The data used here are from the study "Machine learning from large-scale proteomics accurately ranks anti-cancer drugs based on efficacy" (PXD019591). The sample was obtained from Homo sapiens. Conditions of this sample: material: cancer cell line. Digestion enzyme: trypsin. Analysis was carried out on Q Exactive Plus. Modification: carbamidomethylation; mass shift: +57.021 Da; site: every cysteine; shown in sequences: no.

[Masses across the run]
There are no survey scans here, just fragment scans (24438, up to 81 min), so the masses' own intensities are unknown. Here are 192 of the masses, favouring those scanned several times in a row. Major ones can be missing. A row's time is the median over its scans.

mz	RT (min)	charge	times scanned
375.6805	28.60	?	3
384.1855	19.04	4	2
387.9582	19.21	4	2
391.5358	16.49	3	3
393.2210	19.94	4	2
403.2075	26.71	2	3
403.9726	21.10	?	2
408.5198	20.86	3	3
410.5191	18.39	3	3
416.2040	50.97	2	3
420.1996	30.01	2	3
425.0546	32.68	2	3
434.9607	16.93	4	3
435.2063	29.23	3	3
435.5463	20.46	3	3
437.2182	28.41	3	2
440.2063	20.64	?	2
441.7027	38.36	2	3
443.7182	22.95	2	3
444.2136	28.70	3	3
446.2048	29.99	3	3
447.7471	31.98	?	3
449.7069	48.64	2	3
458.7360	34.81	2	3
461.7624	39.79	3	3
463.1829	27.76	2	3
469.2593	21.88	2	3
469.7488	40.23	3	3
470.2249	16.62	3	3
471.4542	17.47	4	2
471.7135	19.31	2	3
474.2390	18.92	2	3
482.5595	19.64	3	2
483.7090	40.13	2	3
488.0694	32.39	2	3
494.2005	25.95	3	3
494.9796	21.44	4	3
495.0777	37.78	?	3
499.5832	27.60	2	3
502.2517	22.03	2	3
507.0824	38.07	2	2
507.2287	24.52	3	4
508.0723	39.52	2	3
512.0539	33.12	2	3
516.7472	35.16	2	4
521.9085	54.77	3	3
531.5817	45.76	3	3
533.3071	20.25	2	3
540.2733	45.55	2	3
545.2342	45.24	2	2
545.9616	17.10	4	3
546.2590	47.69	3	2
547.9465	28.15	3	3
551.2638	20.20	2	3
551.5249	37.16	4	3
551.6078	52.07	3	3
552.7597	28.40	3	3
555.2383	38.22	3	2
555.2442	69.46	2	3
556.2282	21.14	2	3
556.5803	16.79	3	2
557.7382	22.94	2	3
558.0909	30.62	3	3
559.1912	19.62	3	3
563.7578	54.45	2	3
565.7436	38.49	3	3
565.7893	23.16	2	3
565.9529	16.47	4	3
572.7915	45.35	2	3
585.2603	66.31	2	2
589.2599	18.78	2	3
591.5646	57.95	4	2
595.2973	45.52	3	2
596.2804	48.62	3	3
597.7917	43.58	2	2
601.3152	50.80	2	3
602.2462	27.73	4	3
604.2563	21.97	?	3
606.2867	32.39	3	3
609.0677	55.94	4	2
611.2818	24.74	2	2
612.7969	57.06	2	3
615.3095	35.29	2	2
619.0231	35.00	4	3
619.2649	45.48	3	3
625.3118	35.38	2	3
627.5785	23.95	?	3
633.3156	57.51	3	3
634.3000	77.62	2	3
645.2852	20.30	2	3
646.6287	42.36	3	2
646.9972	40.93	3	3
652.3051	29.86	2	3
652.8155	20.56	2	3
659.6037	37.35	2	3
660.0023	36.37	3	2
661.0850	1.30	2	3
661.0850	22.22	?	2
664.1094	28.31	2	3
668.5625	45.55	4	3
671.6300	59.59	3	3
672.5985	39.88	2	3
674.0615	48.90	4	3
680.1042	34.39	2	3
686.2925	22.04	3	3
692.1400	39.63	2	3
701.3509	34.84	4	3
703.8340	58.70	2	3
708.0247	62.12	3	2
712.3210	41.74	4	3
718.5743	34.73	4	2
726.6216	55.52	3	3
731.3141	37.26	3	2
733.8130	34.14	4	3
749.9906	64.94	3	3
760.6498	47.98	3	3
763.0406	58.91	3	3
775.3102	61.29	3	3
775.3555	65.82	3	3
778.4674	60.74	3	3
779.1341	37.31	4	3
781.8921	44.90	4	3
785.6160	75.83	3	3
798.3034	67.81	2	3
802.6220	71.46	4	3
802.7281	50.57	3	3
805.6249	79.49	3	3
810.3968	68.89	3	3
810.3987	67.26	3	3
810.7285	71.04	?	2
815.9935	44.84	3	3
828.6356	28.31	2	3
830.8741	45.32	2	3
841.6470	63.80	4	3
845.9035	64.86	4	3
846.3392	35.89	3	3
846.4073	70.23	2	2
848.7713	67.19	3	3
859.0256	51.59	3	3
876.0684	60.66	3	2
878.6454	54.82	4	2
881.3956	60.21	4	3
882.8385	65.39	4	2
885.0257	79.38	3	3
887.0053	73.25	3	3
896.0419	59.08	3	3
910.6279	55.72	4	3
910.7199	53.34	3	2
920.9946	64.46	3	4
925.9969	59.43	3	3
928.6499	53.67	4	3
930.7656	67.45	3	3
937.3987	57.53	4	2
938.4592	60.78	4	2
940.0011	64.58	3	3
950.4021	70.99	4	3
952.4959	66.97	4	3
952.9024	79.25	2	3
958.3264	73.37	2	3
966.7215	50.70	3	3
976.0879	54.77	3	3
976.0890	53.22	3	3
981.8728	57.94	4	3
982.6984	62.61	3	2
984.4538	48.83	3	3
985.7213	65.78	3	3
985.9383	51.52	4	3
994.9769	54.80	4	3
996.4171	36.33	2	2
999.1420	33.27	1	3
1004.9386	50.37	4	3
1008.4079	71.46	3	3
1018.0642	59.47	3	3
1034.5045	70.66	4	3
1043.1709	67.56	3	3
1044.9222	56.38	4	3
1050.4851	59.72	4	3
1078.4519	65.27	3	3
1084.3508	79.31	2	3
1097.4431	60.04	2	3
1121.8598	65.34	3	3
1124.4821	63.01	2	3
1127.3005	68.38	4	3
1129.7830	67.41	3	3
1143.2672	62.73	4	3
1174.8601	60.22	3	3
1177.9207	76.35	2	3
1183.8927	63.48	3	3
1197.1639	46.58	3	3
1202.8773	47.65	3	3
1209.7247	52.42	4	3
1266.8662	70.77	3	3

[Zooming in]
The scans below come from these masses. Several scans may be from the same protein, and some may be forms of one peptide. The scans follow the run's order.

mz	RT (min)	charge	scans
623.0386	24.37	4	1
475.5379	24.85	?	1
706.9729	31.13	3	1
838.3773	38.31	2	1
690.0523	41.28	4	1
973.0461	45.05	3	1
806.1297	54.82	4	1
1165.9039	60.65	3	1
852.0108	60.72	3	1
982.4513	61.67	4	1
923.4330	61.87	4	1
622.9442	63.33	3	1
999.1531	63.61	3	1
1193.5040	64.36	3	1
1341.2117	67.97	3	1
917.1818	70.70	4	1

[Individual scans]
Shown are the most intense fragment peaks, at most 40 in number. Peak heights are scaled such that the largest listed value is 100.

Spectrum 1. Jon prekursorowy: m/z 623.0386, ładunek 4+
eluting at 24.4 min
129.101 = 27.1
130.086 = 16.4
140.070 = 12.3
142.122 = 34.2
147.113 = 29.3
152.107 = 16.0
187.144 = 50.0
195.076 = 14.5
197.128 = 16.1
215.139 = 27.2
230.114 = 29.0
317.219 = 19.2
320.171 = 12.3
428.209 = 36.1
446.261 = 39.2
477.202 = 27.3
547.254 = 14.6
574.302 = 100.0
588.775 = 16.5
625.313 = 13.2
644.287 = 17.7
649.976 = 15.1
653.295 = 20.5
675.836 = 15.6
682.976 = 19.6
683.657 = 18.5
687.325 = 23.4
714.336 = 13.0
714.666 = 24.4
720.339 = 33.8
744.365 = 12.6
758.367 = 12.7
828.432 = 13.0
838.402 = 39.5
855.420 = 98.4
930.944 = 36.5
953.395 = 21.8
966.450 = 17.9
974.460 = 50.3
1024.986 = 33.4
Peptide call: LTQTSGQSTHTHKEPAS[+79.9663]GDEGIK
Estimated confidence: high
Could also be: none in contention
What each peak is:
  147.113 y_1+
  317.219 y_3+
  446.261 y_4+
  953.395 y_9+
  477.202 y_9++
  215.139 b_2+
  129.101 y_1-H2O+
  130.086 y_1-NH3+
  687.325 y_7-H3PO4+
  758.367 y_8-H3PO4+
  855.420 y_9-H3PO4+
  428.209 y_9-H3PO4++
  625.313 y_12-H3PO4++
  675.836 y_13-H3PO4++
  744.365 y_14-H3PO4++
  838.402 y_16-H3PO4++
  930.944 y_18-H3PO4++
  974.460 y_19-H3PO4++
  1024.986 y_20-H3PO4++
  197.128 b_2-H2O+
  187.144 a_2+
  230.114 int. TQ

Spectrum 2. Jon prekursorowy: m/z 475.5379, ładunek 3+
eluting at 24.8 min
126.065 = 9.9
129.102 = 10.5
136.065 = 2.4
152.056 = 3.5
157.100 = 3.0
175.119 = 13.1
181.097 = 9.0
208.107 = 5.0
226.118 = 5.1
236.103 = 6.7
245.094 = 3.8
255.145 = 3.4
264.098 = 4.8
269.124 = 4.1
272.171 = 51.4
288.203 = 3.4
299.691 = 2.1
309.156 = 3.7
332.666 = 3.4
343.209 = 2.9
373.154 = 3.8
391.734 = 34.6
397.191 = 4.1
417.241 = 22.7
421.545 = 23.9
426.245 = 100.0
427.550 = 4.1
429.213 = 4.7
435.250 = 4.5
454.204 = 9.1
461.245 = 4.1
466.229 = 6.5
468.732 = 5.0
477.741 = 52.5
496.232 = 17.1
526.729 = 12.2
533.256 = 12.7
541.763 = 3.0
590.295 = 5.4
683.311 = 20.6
Peptide call: M[+15.9949]PQPSSGRES[+79.9663]PR
Estimated confidence: medium
Could also be: M[+15.9949]PQPS[+79.9663]SGRESPR (very low); M[+15.9949]PQPSS[+79.9663]GRESPR (very low)
Localization is not certain.
What each peak is, assuming the first:
  175.119 y_1+
  272.171 y_2+
  526.729 y_9++
  245.094 b_2+
  373.154 b_3+
  255.145 y_2-NH3+
  429.213 y_8-H3PO4++
  477.741 y_9-H3PO4++
  590.295 y_11-H3PO4++
  181.097 b_2-CH4SO+
  309.156 b_3-CH4SO+
  454.204 precursor-CH4SO+++

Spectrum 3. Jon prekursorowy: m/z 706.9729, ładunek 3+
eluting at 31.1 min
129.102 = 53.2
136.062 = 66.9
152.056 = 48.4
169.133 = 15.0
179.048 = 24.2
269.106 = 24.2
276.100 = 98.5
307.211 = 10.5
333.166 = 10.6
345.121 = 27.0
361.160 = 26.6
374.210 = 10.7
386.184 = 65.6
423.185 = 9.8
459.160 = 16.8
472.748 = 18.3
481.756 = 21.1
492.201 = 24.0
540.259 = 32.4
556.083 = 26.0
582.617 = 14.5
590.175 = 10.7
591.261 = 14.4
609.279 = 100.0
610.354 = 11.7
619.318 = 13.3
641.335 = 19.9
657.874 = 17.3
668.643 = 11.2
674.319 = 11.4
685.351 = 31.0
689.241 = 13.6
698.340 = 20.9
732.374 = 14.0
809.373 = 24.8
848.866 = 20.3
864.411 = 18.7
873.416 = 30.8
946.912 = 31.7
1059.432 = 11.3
Peptide call: KPVGEVHSQFSTGHANS[+79.9663]PC
Estimated confidence: fairly high
Could also be: none in contention
What each peak is:
  179.048 y_1+
  276.100 y_2+
  610.354 b_6+
  374.210 b_7++
  481.756 b_9++
  345.121 y_3-H3PO4+
  459.160 y_4-H3PO4+
  1059.432 y_10-H3PO4+
  848.866 y_16-H3PO4++
  946.912 y_18-H3PO4++
  307.211 b_3-H2O+
  472.748 b_9-H2O++
  873.416 b_17-H3PO4++
  674.319 precursor-H3PO4+++
  619.318 int. PVGEVH

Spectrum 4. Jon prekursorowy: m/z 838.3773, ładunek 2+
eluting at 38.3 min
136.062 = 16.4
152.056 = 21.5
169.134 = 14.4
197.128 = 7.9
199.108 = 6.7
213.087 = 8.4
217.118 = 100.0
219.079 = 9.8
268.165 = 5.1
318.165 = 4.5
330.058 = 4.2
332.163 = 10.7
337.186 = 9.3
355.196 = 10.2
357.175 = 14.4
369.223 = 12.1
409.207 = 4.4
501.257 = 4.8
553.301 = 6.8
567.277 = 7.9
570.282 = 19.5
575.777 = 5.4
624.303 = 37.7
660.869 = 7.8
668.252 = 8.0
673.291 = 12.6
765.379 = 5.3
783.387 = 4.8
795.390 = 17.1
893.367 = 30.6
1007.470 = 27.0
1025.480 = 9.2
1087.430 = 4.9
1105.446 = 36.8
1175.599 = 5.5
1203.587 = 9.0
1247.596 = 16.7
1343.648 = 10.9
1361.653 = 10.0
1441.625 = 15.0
Peptide call: IACRS[+79.9663]PQPDPVGTPT
Estimated confidence: high
Could also be: none in contention
What each peak is:
  217.118 y_2+
  318.165 y_3+
  783.387 y_8+
  501.257 b_4+
  668.252 b_5+
  893.367 b_7+
  1105.446 b_9+
  199.108 y_2-H2O+
  357.175 y_4-H2O+
  553.301 y_6-H2O+
  765.379 y_8-H2O+
  570.282 b_5-H3PO4+
  795.390 b_7-H3PO4+
  1007.470 b_9-H3PO4+
  1087.430 b_9-H2O+
  1203.587 b_11-H3PO4+
  1361.653 b_13-H3PO4+
  1441.625 b_13-H2O+
  169.134 int. PV-CO
  197.128 int. PV
  213.087 int. PD
  355.196 int. PVGT
  409.207 int. PDPV
  567.277 int. PDPVGT

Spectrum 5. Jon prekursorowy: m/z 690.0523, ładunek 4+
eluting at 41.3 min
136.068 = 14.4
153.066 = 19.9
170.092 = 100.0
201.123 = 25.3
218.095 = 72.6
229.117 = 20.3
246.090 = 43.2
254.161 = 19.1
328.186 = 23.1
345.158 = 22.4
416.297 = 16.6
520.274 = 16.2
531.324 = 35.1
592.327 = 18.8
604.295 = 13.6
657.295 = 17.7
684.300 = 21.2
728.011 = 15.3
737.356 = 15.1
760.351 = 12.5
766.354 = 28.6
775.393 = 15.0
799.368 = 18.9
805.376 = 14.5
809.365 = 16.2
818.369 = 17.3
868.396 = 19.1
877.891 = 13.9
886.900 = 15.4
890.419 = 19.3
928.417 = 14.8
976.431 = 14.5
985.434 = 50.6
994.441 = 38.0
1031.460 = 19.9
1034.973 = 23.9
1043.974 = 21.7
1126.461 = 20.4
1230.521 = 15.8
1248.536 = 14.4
Peptide call: NMVDLVNTHHLHSSS[+79.9663]DDEDDRLK
Estimated confidence: very low
Could also be: NMVDLVNTHHLHSS[+79.9663]SDDEDDRLK (very low); NMVDLVNTHHLHS[+79.9663]SSDDEDDRLK (very low)
Localization is not certain.
What each peak is, assuming the first:
  416.297 y_3+
  531.324 y_4+
  775.393 y_6+
  890.419 y_7+
  246.090 b_2+
  345.158 b_3+
  1248.536 y_11-H3PO4+
  818.369 y_14-H3PO4++
  886.900 y_15-H3PO4++
  994.441 y_17-H3PO4++
  1043.974 y_18-H3PO4++
  218.095 a_2+
  328.186 int. VDL

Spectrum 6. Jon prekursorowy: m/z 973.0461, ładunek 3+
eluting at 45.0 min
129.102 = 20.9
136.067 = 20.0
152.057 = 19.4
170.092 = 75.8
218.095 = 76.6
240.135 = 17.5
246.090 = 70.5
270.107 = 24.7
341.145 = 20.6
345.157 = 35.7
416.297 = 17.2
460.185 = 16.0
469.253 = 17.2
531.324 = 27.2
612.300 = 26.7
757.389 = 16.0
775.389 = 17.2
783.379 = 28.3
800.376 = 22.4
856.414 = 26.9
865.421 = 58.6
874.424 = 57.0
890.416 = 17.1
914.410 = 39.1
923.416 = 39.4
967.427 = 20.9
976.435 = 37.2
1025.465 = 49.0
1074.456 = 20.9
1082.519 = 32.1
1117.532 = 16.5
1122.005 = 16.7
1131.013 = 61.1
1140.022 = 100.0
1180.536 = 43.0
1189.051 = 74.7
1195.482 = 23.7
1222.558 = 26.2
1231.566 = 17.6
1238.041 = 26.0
Peptide call: NMVDLVNTHHLHS[+79.9663]S[+79.9663]S[+79.9663]DDEDDRLK
Estimated confidence: very low
Could also be: NMVDLVNT[+79.9663]HHLHSS[+79.9663]S[+79.9663]DDEDDRLK (very low); NMVDLVNT[+79.9663]HHLHS[+79.9663]SS[+79.9663]DDEDDRLK (very low); NMVDLVNT[+79.9663]HHLHS[+79.9663]S[+79.9663]SDDEDDRLK (very low)
Localization is not certain.
What each peak is, assuming the first:
  416.297 y_3+
  531.324 y_4+
  775.389 y_6+
  890.416 y_7+
  246.090 b_2+
  345.157 b_3+
  460.185 b_4+
  129.102 y_1-H2O+
  757.389 y_6-H2O+
  1074.456 y_9-H3PO4+
  218.095 a_2+

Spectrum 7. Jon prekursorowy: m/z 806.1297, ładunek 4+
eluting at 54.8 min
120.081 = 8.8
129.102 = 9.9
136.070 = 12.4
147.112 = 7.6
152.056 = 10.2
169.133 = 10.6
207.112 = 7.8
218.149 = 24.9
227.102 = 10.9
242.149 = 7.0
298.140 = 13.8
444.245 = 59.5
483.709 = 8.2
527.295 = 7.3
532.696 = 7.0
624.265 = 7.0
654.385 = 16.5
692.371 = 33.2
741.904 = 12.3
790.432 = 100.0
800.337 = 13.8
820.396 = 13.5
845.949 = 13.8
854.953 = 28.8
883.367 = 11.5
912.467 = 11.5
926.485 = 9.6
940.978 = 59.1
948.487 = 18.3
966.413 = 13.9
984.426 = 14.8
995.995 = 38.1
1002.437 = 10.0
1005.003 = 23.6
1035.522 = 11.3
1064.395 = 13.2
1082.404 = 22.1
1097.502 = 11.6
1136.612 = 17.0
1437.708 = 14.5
Peptide call: S[+79.9663]FSMHDLTTIQGDEPVGQRPYQPLPEAK
Estimated confidence: low
Could also be: SFS[+79.9663]MHDLTTIQGDEPVGQRPYQPLPEAK (low)
Localization is not certain.
What each peak is, assuming the first:
  147.112 y_1+
  218.149 y_2+
  444.245 y_4+
  654.385 y_6+
  692.371 y_12++
  741.904 y_13++
  790.432 y_14++
  527.295 y_14+++
  854.953 y_15++
  912.467 y_16++
  940.978 y_17++
  1005.003 y_18++
  129.102 y_1-H2O+
  845.949 y_15-H2O++
  995.995 y_18-H2O++
  800.337 b_7-H3PO4+
  1002.437 b_9-H3PO4+
  1082.404 b_9-H2O+
  227.102 int. EP
  242.149 int. IQ
  298.140 int. PEA
  120.081 immonium F

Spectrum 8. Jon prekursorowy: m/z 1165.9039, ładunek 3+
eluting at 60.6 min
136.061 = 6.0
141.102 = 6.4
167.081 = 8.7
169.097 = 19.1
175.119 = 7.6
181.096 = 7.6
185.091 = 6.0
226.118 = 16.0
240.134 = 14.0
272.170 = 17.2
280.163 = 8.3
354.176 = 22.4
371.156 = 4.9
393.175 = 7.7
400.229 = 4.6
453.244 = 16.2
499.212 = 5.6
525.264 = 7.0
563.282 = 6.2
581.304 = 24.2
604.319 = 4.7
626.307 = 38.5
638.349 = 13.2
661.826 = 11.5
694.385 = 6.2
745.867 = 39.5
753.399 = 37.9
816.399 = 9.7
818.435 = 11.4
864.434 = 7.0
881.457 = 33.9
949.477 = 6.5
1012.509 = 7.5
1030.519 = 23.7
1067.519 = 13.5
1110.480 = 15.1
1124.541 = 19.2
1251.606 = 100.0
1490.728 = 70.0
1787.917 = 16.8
Peptide call: [-17.0265]-QTPT[+79.9663]PPTTQLPQQVQPSLPAAPSADQPQQQPR
Estimated confidence: low
Could also be: [-17.0265]-QT[+79.9663]PTPPTTQLPQQVQPSLPAAPSADQPQQQPR (very low)
Localization is not certain.
What each peak is, assuming the first:
  175.119 y_1+
  272.170 y_2+
  400.229 y_3+
  753.399 y_6+
  881.457 y_7+
  1067.519 y_9+
  1251.606 y_11+
  626.307 y_11++
  661.826 y_12++
  1490.728 y_14+
  745.867 y_14++
  864.434 y_7-NH3+
  525.264 y_9-H2O++
  949.477 y_18-H2O++
  393.175 b_4-H3PO4+
  1030.519 b_10-H3PO4+
  1110.480 b_10-H2O+
  185.091 a_2+
  141.102 int. PA-CO
  169.097 int. PA
  226.118 int. PQ
  240.134 int. PAA
  354.176 int. PQQ
  371.156 int. PSAD
  453.244 int. PQQV
  499.212 int. PSADQ
  581.304 int. PQQVQ
  638.349 int. PPTTQL

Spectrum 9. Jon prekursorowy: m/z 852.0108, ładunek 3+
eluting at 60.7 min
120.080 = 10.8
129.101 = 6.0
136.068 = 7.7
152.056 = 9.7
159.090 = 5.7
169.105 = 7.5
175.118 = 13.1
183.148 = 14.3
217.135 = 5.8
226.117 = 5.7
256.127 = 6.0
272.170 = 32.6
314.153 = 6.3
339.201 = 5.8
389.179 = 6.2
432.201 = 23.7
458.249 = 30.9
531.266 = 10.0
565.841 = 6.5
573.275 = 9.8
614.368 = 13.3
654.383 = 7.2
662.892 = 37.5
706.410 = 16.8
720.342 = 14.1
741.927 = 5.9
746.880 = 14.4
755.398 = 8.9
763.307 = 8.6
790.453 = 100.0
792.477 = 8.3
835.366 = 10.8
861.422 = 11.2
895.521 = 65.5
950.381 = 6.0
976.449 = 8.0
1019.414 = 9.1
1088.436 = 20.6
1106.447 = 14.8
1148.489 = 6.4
Peptide call: FFHVSSGVDGDTTSS[+79.9663]DDFDWPR
Estimated confidence: medium
Could also be: FFHVSSGVDGDTTS[+79.9663]SDDFDWPR (very low)
Localization is not certain.
What each peak is, assuming the first:
  175.118 y_1+
  272.170 y_2+
  458.249 y_3+
  573.275 y_4+
  720.342 y_5+
  835.366 y_6+
  432.201 b_3+
  531.266 b_4+
  861.422 b_8+
  976.449 b_9+
  1148.489 b_11+
  1019.414 y_8-H3PO4+
  1106.447 y_9-H3PO4+
  120.080 immonium F
  159.090 immonium W

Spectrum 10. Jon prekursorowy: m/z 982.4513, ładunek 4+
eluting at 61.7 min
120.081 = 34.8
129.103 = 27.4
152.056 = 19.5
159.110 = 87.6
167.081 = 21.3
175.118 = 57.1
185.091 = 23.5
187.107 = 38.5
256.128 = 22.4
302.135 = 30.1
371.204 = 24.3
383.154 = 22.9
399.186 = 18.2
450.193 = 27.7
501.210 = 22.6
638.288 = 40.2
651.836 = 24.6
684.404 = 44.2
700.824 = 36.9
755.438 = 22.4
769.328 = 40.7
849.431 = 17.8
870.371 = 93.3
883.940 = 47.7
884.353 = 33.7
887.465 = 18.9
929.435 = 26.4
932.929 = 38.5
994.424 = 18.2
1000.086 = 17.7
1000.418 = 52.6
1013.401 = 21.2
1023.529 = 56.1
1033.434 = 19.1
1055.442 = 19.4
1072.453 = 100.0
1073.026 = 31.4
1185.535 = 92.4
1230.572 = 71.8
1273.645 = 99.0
Peptide call: HNLFEDNMALPSESVSSLTDLKPPTGS[+79.9663]NQAS[+79.9663]PARR
Estimated confidence: very low
Could also be: HNLFEDNMALPSESVSSLTDLKPPT[+79.9663]GSNQAS[+79.9663]PARR (very low); HNLFEDNMALPSESVSSLTDLKPPT[+79.9663]GS[+79.9663]NQASPARR (very low)
Localization is not certain.
What each peak is, assuming the first:
  175.118 y_1+
  870.371 b_7+
  501.210 b_8++
  1072.453 b_9+
  1185.535 b_10+
  700.824 y_13-H3PO4++
  1073.026 y_20-H3PO4++
  256.128 int. PTG
  120.081 immonium F

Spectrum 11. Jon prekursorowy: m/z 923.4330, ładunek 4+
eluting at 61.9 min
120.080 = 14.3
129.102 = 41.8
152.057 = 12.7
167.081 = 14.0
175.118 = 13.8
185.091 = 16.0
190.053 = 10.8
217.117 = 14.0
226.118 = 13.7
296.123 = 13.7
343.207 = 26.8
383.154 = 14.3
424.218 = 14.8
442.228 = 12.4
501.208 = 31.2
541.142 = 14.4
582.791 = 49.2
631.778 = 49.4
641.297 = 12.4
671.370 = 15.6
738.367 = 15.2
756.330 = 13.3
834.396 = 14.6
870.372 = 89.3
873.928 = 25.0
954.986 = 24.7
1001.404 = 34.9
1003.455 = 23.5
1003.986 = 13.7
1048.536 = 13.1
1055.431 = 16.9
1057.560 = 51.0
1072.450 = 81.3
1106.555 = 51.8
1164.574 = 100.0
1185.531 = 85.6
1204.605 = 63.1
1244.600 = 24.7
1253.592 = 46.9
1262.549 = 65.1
Peptide call: HNLFEDNMALPSESVSSLTDLKPPTGSNQAS[+79.9663]PAR
Estimated confidence: medium
Could also be: HNLFEDNMALPSESVSSLTDLKPPTGS[+79.9663]NQASPAR (very low)
Localization is not certain.
What each peak is, assuming the first:
  175.118 y_1+
  343.207 y_3+
  1262.549 y_12+
  631.778 y_12++
  1003.986 y_19++
  1253.592 y_24++
  641.297 b_5+
  756.330 b_6+
  870.372 b_7+
  1001.404 b_8+
  501.208 b_8++
  1072.450 b_9+
  1185.531 b_10+
  1164.574 y_12-H3PO4+
  582.791 y_12-H3PO4++
  954.986 y_19-H3PO4++
  1204.605 y_24-H3PO4++
  1055.431 b_9-NH3+
  167.081 int. PS-H2O
  185.091 int. PS
  120.080 immonium F

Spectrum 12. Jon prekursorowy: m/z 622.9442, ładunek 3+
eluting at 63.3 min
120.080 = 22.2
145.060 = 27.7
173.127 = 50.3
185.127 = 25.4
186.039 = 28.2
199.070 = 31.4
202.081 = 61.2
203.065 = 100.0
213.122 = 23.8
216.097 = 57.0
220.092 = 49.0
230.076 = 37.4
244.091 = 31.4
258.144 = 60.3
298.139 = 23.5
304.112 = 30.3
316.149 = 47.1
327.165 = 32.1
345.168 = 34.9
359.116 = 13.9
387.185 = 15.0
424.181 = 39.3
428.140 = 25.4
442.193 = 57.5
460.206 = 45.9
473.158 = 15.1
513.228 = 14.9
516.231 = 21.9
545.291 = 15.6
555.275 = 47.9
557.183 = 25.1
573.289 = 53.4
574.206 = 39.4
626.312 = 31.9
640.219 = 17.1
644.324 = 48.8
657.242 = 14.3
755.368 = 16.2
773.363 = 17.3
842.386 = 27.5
Peptide call: SGLSDLAESLTNDNETNS
Estimated confidence: fairly high
Could also be: none in contention
What each peak is:
  220.092 y_2+
  145.060 b_2+
  258.144 b_3+
  460.206 b_5+
  573.289 b_6+
  644.324 b_7+
  773.363 b_8+
  202.081 y_2-H2O+
  203.065 y_2-NH3+
  304.112 y_3-NH3+
  327.165 b_4-H2O+
  442.193 b_5-H2O+
  555.275 b_6-H2O+
  626.312 b_7-H2O+
  842.386 b_9-H2O+
  545.291 a_6+
  185.127 int. LA
  216.097 int. TN
  230.076 int. ND
  244.091 int. NE
  298.139 int. LSD-H2O
  316.149 int. LSD
  359.116 int. DNE
  387.185 int. SDLA
  473.158 int. NDNE

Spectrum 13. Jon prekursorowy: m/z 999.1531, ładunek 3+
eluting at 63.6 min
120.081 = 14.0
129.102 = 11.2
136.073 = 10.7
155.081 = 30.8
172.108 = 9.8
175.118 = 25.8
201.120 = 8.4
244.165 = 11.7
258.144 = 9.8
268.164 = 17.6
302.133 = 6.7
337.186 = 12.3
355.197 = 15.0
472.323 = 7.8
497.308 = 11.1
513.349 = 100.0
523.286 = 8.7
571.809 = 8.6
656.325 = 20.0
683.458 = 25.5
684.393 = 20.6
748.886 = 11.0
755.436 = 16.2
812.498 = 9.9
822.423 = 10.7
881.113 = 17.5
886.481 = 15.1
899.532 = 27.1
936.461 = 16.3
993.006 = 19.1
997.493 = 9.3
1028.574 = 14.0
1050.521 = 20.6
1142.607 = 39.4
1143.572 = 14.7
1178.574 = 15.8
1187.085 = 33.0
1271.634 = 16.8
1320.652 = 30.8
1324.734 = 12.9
Peptide call: SGLPGLSSVDINNFGDS[+79.9663]INESEGIPLKR
Estimated confidence: high
Could also be: none in contention
What each peak is:
  175.118 y_1+
  513.349 y_4+
  683.458 y_6+
  812.498 y_7+
  899.532 y_8+
  1028.574 y_9+
  1142.607 y_10+
  571.809 y_10++
  258.144 b_3+
  355.197 b_4+
  1324.734 y_12-H3PO4+
  748.886 y_14-H3PO4++
  822.423 y_15-H3PO4++
  936.461 y_17-H3PO4++
  993.006 y_18-H3PO4++
  1050.521 y_19-H3PO4++
  1143.572 y_21-H3PO4++
  1187.085 y_22-H3PO4++
  1320.652 y_25-H3PO4++
  337.186 b_4-H2O+
  155.081 int. PG
  268.164 int. GLP
  302.133 int. SVD
  120.081 immonium F

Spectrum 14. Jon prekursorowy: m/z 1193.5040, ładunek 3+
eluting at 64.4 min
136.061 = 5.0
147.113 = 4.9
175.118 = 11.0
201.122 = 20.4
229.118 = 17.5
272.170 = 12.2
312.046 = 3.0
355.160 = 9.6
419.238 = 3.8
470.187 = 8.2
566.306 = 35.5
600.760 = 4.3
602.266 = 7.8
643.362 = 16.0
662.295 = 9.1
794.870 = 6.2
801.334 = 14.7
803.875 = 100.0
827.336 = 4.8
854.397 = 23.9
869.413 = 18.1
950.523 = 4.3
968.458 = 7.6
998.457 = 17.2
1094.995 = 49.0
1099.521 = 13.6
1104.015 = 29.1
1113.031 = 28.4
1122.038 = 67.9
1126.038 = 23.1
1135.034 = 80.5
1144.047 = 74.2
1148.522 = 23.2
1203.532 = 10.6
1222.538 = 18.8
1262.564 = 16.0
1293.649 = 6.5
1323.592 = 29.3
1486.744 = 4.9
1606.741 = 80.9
Peptide call: DLLS[+79.9663]GDDEETQSSADDLTPSVTSHETSDFFPR
Estimated confidence: medium
Could also be: DLLSGDDEET[+79.9663]QSSADDLTPSVTSHETSDFFPR (very low); DLLSGDDEETQS[+79.9663]SADDLTPSVTSHETSDFFPR (very low)
Localization is not certain.
What each peak is, assuming the first:
  175.118 y_1+
  272.170 y_2+
  419.238 y_3+
  566.306 y_4+
  869.413 y_7+
  998.457 y_8+
  1222.538 y_10+
  1323.592 y_11+
  662.295 y_11++
  1606.741 y_14+
  803.875 y_14++
  854.397 y_15++
  968.458 y_17++
  1148.522 y_21++
  229.118 b_2+
  794.870 y_14-H2O++
  1203.532 y_22-H2O++
  827.336 b_8-H3PO4+
  201.122 a_2+

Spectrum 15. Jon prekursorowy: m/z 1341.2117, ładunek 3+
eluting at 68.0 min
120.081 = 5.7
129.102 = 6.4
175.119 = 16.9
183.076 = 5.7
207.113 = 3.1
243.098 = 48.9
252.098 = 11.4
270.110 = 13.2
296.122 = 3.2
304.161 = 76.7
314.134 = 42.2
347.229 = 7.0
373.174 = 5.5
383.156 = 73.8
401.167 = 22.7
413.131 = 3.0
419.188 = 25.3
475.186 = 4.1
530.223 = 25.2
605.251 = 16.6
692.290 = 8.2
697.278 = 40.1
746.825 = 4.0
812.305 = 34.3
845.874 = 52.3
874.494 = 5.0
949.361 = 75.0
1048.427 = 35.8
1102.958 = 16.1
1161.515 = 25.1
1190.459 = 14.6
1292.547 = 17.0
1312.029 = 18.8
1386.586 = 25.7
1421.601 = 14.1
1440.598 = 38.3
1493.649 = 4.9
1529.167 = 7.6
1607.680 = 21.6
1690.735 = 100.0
Peptide call: [+42.0106]-AEASFGSSS[+79.9663]PVGSLSSEDHDFDPTAEMLVHDYDDER
Estimated confidence: fairly high
Could also be: [+42.0106]-AEASFGSS[+79.9663]SPVGSLSSEDHDFDPTAEMLVHDYDDER (very low)
Localization is not certain.
What each peak is, assuming the first:
  175.119 y_1+
  304.161 y_2+
  419.188 y_3+
  697.278 y_5+
  812.305 y_6+
  949.361 y_7+
  475.186 y_7++
  1048.427 y_8+
  1161.515 y_9+
  1292.547 y_10+
  1421.601 y_11+
  746.825 y_12++
  1690.735 y_14+
  845.874 y_14++
  1102.958 y_18++
  1312.029 y_22++
  1440.598 y_25++
  243.098 b_2+
  314.134 b_3+
  401.167 b_4+
  605.251 b_6+
  692.290 b_7+
  296.122 b_3-H2O+
  383.156 b_4-H2O+
  530.223 b_5-H2O+
  373.174 a_4+
  120.081 immonium F

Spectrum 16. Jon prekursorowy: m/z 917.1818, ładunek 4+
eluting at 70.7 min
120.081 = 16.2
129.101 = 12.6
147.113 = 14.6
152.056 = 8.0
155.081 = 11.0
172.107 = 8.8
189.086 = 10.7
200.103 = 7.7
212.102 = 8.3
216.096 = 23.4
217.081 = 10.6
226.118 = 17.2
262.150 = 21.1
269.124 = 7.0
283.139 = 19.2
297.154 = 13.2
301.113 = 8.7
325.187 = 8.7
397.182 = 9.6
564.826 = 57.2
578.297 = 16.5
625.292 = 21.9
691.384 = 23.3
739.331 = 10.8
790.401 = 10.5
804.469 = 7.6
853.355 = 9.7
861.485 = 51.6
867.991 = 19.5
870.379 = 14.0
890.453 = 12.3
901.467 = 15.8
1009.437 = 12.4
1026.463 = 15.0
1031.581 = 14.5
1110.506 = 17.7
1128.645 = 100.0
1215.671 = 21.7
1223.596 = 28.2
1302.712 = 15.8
Peptide call: SGSS[+79.9663]PNLNMGVGGPGQVMASQAQQSSPGLGLINSMVK
Estimated confidence: low
Could also be: S[+79.9663]GSSPNLNMGVGGPGQVMASQAQQSSPGLGLINSMVK (very low); SGS[+79.9663]SPNLNMGVGGPGQVMASQAQQSSPGLGLINSMVK (very low)
Localization is not certain.
What each peak is, assuming the first:
  147.113 y_1+
  578.297 y_5+
  691.384 y_6+
  804.469 y_7+
  861.485 y_8+
  1031.581 y_10+
  1128.645 y_11+
  564.826 y_11++
  1215.671 y_12+
  1302.712 y_13+
  129.101 y_1-H2O+
  301.113 b_4-H3PO4+
  625.292 b_7-H3PO4+
  739.331 b_8-H3PO4+
  870.379 b_9-H3PO4+
  1026.463 b_11-H3PO4+
  155.081 int. GP
  172.107 int. QA-CO
  200.103 int. QA
  212.102 int. PN
  216.096 int. SQ
  269.124 int. GGPG
  283.139 int. PGQ
  325.187 int. PNL

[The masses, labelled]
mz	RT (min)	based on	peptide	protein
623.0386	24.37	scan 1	LTQTSGQSTHTHKEPAS[+79.9663]GDEGIK	MKI67
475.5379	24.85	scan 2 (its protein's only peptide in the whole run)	M[+15.9949]PQPSSGRES[+79.9663]PR (site uncertain)	NDUFV3 (or a close relative) (rests on one peptide)
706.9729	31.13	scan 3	KPVGEVHSQFSTGHANS[+79.9663]PC	MKI67
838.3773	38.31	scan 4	IACRS[+79.9663]PQPDPVGTPT	MKI67
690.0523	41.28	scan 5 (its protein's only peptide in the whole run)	NMVDLVNTHHLHSSS[+79.9663]DDEDDRLK (site uncertain)	PPP6R1 (rests on one peptide)
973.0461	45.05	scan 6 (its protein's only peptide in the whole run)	NMVDLVNTHHLHS[+79.9663]S[+79.9663]S[+79.9663]DDEDDRLK (site uncertain)	PPP6R1 (rests on one peptide)
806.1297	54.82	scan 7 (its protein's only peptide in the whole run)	S[+79.9663]FSMHDLTTIQGDEPVGQRPYQPLPEAK (site uncertain)	REEP3 (rests on one peptide)
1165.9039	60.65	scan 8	[-17.0265]-QTPT[+79.9663]PPTTQLPQQVQPSLPAAPSADQPQQQPR (only a guess)	EP300, if the peptide is right
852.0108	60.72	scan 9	FFHVSSGVDGDTTSS[+79.9663]DDFDWPR (site uncertain)	ATG2B
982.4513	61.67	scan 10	HNLFEDNMALPSESVSSLTDLKPPTGS[+79.9663]NQAS[+79.9663]PARR (only a guess)	NIBAN1, if the peptide is right
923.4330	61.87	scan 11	HNLFEDNMALPSESVSSLTDLKPPTGSNQAS[+79.9663]PAR (site uncertain)	NIBAN1
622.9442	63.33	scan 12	SGLSDLAESLTNDNETNS	THOC1
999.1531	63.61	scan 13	SGLPGLSSVDINNFGDS[+79.9663]INESEGIPLKR	MKI67
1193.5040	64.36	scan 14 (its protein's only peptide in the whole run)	DLLS[+79.9663]GDDEETQSSADDLTPSVTSHETSDFFPR (site uncertain)	MIER3 (rests on one peptide)
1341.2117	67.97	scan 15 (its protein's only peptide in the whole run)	[+42.0106]-AEASFGSSS[+79.9663]PVGSLSSEDHDFDPTAEMLVHDYDDER (site uncertain)	MIER3 (rests on one peptide)
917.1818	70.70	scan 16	SGSS[+79.9663]PNLNMGVGGPGQVMASQAQQSSPGLGLINSMVK (site uncertain)	EP300

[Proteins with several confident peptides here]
- Scans 1, 3, 4 and 13: 4 peptides of Proliferation marker protein Ki-67 (MKI67, P46013). These scans cover residues 476-503, 697-715, 2219-2233 and 2622-2644 of its 3256 residues.
- Scans 14 and 15: 2 peptides of Mesoderm induction early response protein 3 (MIER3, Q7Z3K6). These scans cover residues 2-37 and 111-142 of its 550 residues.